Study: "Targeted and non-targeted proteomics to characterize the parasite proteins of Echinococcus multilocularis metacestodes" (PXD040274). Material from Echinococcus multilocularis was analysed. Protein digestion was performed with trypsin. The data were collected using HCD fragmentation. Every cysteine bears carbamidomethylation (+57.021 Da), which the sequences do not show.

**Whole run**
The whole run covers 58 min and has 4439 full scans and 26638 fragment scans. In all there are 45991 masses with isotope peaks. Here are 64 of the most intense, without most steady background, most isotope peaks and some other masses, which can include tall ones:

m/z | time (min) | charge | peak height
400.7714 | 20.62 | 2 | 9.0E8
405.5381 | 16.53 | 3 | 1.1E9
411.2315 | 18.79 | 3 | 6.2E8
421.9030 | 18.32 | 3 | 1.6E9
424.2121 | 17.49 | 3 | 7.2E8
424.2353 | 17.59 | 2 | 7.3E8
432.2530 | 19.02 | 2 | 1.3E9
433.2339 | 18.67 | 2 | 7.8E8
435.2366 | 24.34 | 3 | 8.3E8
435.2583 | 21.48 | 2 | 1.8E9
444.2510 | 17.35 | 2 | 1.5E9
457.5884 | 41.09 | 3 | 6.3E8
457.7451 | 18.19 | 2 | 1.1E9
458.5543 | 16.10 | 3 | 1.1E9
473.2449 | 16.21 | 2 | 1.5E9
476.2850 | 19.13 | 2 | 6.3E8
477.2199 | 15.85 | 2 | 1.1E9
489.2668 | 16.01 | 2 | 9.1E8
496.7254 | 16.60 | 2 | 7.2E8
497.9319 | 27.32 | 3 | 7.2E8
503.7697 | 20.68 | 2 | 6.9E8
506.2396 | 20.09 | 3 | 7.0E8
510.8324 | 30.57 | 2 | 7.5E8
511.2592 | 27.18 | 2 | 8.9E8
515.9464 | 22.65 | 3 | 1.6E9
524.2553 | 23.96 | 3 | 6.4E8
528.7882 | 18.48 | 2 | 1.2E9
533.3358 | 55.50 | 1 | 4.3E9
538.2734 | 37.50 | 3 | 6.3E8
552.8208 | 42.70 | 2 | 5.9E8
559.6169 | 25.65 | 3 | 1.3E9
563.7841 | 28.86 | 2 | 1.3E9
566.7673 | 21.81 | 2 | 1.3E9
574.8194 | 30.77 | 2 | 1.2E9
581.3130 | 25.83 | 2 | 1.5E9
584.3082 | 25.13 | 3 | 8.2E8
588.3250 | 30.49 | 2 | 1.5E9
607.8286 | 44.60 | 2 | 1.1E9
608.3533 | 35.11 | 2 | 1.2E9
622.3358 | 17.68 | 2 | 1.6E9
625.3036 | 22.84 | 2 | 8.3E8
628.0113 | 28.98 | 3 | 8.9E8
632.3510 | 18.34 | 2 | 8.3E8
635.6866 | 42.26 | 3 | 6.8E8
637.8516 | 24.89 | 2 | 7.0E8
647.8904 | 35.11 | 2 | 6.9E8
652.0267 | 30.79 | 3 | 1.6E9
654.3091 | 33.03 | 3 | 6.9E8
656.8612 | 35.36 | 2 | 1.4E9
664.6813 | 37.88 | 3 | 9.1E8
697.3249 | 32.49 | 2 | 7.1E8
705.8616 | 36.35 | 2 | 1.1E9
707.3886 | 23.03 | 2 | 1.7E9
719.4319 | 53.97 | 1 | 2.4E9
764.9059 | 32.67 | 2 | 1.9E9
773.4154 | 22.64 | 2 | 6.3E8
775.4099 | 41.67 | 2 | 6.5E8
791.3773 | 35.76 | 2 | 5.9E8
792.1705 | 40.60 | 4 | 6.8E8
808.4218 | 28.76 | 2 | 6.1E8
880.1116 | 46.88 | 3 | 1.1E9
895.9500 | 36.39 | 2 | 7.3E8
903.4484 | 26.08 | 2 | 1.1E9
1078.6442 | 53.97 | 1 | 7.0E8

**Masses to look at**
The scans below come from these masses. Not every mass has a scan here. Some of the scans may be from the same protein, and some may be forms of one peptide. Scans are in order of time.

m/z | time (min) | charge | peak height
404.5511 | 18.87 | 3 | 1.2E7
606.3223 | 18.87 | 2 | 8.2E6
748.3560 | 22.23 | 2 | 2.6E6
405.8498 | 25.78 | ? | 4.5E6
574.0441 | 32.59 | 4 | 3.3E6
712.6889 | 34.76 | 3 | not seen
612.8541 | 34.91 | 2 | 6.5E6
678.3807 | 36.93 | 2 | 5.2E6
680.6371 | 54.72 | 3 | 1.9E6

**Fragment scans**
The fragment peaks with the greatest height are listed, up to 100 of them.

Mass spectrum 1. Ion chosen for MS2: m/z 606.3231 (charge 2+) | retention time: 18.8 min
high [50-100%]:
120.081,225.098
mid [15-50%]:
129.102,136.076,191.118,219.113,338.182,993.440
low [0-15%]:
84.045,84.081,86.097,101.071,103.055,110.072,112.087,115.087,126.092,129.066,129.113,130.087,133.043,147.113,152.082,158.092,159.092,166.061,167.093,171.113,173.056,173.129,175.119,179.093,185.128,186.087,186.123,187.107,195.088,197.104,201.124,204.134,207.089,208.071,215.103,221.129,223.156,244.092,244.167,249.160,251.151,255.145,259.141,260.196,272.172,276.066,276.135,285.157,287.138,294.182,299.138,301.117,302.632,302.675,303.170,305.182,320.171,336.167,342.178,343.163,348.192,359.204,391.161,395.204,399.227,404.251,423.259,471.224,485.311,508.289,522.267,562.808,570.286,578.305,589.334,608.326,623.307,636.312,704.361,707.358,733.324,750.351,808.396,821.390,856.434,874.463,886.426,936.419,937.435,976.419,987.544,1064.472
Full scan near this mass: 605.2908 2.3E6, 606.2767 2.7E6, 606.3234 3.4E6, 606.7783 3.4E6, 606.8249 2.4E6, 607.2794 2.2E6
Ion assignments:
84.05 imm Q-NH3
84.08 imm K-NH3
86.10 imm L/I
101.07 imm Q
110.07 imm H
129.10 y1-H2O
130.09 y1-NH3
147.11 y1
186.12 y2-H2O
187.11 y2-NH3
197.10 a2
204.13 y2
207.09 b2-H2O
225.10 b2
285.16 internal-GQV
301.12 internal-DGQ
305.18 y3
320.17 b3-H2O
338.18 b3
343.16 internal-GLDG
395.20 b4
399.23 internal-LGLD
404.25 y4
508.29 b5
562.81 y11++
589.33 y6
704.36 y7
808.40 b8
874.46 y9
987.54 y10
Best match: SHLGLDGQVTGK (0.99)
From: small monomeric GTPase (EmuJ_000100200, A0A087VYN9)
Another precursor seems to contribute: FAGDANNYSPR [z=2] - y1 175.12, b2 219.11, y2 272.17, b3 276.14, y3 359.20, b4 391.16, y4 522.27, y5 636.31, y6 750.35, y7 821.39, y8 936.42, y9 993.44, y10 1064.47

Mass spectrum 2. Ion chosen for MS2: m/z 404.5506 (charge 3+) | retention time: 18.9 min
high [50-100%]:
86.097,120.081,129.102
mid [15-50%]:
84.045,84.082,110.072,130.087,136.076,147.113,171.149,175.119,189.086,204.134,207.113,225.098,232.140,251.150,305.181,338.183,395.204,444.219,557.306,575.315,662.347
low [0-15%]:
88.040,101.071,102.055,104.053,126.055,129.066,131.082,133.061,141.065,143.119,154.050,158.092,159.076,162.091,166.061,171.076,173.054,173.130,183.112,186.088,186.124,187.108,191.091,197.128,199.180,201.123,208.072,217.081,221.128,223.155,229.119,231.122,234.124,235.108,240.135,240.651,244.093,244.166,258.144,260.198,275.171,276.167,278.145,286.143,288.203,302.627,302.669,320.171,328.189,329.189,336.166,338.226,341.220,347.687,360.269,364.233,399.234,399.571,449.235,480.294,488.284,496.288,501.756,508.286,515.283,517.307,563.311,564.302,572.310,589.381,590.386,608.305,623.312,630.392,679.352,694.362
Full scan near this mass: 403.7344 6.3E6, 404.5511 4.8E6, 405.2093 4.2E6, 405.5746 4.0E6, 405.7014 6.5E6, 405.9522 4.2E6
The same neutral mass as scan 1, at another charge and at about the same time. Recurring here: that scan's b2, b3, b4, b5, y1, y2 and y3.
Ion assignments:
84.05 imm Q-NH3
84.08 imm K-NH3
86.10 imm L/I
88.04 imm D
101.07 imm Q
110.07 imm H
129.10 y1-H2O
130.09 y1-NH3
147.11 y1
186.12 y2-H2O
187.11 y2-NH3
204.13 y2
225.10 b2
258.14 y5-NH3++
305.18 y3
320.17 b3-H2O
338.18 b3
395.20 b4
480.29 a5
508.29 b5
515.28 y5-NH3
572.31 y6-NH3
623.31 b6
Best match: SHLGLDGQVTGK (0.99)
From: small monomeric GTPase (EmuJ_000100200, A0A087VYN9)

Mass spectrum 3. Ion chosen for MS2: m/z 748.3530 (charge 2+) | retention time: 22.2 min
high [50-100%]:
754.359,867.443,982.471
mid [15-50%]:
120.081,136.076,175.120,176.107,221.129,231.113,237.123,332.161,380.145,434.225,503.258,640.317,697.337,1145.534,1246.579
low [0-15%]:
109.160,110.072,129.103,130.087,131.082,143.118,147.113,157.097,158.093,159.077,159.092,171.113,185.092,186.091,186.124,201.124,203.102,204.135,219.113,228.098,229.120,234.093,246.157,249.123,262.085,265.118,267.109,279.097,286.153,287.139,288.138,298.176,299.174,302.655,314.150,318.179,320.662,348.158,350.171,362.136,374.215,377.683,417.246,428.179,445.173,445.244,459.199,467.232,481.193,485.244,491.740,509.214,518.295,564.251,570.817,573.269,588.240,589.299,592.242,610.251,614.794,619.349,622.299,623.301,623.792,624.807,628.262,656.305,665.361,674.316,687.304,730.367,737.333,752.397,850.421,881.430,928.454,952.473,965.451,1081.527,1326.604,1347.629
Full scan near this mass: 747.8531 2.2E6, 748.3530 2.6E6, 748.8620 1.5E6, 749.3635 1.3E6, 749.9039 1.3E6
Ion assignments:
110.07 imm H
120.08 imm F
136.08 imm Y
143.12 internal-LG-CO
158.09 y1-NH3
171.11 internal-LG
175.12 y1
185.09 internal-TT-H2O
201.12 internal-DL-CO
203.10 internal-TT
221.13 a2
229.12 internal-DL
231.11 b2-H2O
237.12 internal-TY-CO
246.16 y2
249.12 b2
265.12 internal-TY
267.11 internal-HE
279.10 internal-YD
332.16 b3-H2O
350.17 b3
362.14 internal-TYD-H2O
374.22 y3
377.68 y7++
380.15 internal-TYD
434.23 y8++
481.19 internal-TTYD
485.24 y4-H2O
491.74 y9++
503.26 y4
573.27 y10++
610.25 b5-H2O
614.79 y11-H2O++
623.79 y11++
628.26 b5
640.32 y5
674.32 y12++
697.34 y6
737.33 y7-NH3
754.36 y7
850.42 y8-NH3
867.44 y8
965.45 y9-NH3
982.47 y9
1145.53 y10
1246.58 y11
1347.63 y12
Best match: FTTYDLGGHEQAR selected as M+1 (0.99)
From: small monomeric GTPase (EmuJ_000100200, A0A087VYN9)

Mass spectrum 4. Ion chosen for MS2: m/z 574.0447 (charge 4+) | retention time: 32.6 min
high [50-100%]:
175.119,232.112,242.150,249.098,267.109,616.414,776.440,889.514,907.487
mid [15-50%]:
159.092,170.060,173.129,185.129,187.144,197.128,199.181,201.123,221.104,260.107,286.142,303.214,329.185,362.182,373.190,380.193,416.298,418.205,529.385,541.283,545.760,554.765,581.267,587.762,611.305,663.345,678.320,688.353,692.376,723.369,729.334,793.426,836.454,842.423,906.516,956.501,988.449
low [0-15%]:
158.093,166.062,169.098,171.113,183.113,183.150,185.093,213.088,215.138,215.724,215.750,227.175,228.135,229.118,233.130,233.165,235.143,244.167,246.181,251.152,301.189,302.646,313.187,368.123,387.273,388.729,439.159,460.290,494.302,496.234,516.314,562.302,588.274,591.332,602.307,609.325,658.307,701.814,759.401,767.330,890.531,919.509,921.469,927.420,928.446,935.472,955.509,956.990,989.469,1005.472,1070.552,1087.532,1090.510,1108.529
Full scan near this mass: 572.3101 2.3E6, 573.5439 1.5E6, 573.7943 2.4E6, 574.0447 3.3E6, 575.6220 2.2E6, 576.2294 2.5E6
Ion assignments:
158.09 y1-NH3
175.12 y1
249.10 b2-H2O
267.11 b2
303.21 y2
329.19 internal-IASG
362.18 b3-H2O
380.19 b3
388.73 y6++
416.30 y3
529.39 y4
541.28 y18++++
545.76 b10-H2O++
554.77 b10++
602.31 b11-H2O++
611.31 b11++
616.41 y5
776.44 y6
907.49 y7
1070.55 y8
1090.51 b10-H2O
1108.53 b10
Best match: EHIASGRPMEIYMCSILKR selected as M+2 (0.99)
From: small monomeric GTPase (EmuJ_000100200, A0A087VYN9)

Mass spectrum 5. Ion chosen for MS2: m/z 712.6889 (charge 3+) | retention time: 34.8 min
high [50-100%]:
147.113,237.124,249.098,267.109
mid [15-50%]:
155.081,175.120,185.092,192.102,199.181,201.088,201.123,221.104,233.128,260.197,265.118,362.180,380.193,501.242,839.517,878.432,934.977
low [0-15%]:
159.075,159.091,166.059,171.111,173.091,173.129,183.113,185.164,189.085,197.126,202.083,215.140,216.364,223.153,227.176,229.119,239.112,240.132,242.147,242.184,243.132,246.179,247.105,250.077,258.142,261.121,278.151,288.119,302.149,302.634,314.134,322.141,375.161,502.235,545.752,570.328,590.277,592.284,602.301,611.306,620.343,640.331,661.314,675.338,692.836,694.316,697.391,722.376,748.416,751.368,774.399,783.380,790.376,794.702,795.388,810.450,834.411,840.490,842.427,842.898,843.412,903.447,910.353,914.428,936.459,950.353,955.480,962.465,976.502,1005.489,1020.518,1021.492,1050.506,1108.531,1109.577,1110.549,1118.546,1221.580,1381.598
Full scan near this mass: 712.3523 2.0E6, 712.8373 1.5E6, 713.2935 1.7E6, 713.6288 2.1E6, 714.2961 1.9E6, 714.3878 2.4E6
Ion assignments:
147.11 y1
239.11 a2
242.18 y2-H2O
249.10 b2-H2O
260.20 y2
267.11 b2
362.18 b3-H2O
380.19 b3
602.30 b11-H2O++
611.31 b11++
620.34 y5
692.84 b12++
878.43 y15++
934.98 y16++
1108.53 b10
Best match: EHIASGRPMEIYMCSILK selected as M+1 (0.99)
From: small monomeric GTPase (EmuJ_000100200, A0A087VYN9)

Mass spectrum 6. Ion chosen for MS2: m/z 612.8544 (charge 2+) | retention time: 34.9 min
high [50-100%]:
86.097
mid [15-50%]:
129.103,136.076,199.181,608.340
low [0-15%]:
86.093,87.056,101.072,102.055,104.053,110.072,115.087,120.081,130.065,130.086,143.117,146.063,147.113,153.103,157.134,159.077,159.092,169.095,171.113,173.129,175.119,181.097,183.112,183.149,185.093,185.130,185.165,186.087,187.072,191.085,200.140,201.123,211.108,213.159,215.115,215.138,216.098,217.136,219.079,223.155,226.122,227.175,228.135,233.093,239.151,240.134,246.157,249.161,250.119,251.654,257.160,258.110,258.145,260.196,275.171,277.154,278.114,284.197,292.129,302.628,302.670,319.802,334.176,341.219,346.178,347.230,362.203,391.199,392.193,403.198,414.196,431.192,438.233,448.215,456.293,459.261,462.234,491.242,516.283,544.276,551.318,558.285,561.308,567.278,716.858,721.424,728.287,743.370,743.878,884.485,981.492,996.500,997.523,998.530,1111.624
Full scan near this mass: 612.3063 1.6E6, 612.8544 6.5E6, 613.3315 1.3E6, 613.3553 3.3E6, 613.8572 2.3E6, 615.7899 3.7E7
Ion assignments:
86.10 imm L/I
87.06 imm N
101.07 imm Q
129.10 y1-H2O
130.09 y1-NH3
136.08 imm Y
143.12 internal-LG-CO
147.11 y1
171.11 internal-LG
199.18 a2
200.14 internal-LN-CO
227.18 b2
228.14 internal-LN
249.16 internal-YL-CO
250.12 internal-NY-CO
257.16 y2-H2O
258.15 y2-NH3
275.17 y2
277.15 internal-YL
278.11 internal-NY
284.20 internal-LGL
292.13 internal-YQ
334.18 internal-YLG
341.22 b3
391.20 internal-LNY
438.23 y3
462.23 internal-GLYQ
551.32 y4
608.34 y5
721.42 y6
884.49 y7
981.49 y8-NH3
998.53 y8
1111.62 y9
Best match: ILNYLGLYQK (0.99)
From: small monomeric GTPase (EmuJ_000100200, A0A087VYN9)

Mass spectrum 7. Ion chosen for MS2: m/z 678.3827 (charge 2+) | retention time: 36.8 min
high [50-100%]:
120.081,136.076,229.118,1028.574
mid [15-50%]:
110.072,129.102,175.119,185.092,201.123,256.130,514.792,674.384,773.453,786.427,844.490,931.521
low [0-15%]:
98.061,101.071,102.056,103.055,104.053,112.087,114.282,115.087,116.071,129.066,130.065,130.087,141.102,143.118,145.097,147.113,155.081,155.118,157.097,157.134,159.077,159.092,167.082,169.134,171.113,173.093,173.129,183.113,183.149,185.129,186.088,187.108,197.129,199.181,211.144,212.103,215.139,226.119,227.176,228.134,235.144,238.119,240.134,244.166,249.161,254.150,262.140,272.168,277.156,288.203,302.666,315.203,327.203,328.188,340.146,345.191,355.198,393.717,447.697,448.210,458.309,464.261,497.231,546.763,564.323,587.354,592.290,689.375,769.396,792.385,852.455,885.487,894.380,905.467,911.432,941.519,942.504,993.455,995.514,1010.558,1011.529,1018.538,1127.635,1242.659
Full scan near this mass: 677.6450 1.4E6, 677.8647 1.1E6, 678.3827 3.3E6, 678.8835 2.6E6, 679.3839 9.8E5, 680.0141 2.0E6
Ion assignments:
102.06 imm E
112.09 imm R-NH3
175.12 y1
201.12 a2
229.12 b2
238.12 internal-PSA-H2O
256.13 internal-PSA
288.20 y2
328.19 b3
355.20 internal-VPSA
458.31 y4
514.79 y10++
564.32 y11++
587.35 y5
674.38 y6
773.45 y7
844.49 y8
931.52 y9
1010.56 y10-H2O
1028.57 y10
1127.64 y11
1242.66 y12
Best match: IDVPSAVSEAVLR (0.99)
From: small monomeric GTPase (EmuJ_000100200, A0A087VYN9)

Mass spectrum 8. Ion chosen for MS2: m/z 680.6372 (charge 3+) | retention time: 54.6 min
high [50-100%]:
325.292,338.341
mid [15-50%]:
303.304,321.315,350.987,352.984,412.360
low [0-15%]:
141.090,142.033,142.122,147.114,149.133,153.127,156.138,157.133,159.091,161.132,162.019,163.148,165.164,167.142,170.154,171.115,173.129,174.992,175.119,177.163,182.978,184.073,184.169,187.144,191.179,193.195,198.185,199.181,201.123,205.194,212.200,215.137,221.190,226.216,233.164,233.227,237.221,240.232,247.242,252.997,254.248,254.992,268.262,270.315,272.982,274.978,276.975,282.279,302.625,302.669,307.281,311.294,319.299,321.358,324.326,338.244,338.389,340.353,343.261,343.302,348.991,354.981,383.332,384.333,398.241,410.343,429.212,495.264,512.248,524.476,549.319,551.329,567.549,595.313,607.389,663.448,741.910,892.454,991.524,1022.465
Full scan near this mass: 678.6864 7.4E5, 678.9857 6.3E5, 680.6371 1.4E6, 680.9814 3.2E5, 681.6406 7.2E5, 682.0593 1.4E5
Ion assignments: no assignments
Best match: not identified

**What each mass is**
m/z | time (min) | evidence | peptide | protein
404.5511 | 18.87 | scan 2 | SHLGLDGQVTGK | small monomeric GTPase (A0A087VYN9)
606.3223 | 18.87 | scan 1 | SHLGLDGQVTGK | small monomeric GTPase (A0A087VYN9)
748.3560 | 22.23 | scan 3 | FTTYDLGGHEQAR selected as M+1 | small monomeric GTPase (A0A087VYN9)
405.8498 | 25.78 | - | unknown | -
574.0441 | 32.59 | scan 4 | EHIASGRPMEIYMCSILKR selected as M+2 | small monomeric GTPase (A0A087VYN9)
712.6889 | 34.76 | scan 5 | EHIASGRPMEIYMCSILK selected as M+1 | small monomeric GTPase (A0A087VYN9)
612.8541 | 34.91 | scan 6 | ILNYLGLYQK | small monomeric GTPase (A0A087VYN9)
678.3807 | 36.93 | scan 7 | IDVPSAVSEAVLR | small monomeric GTPase (A0A087VYN9)
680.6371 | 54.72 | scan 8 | unknown | -

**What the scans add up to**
- Scans 1, 2, 3, 4, 5, 6 and 7: 6 peptides of small monomeric GTPase (EmuJ_000100200, A0A087VYN9). These scans cover residues 15-24, 71-83, 136-160 and 166-184 of its 199 residues.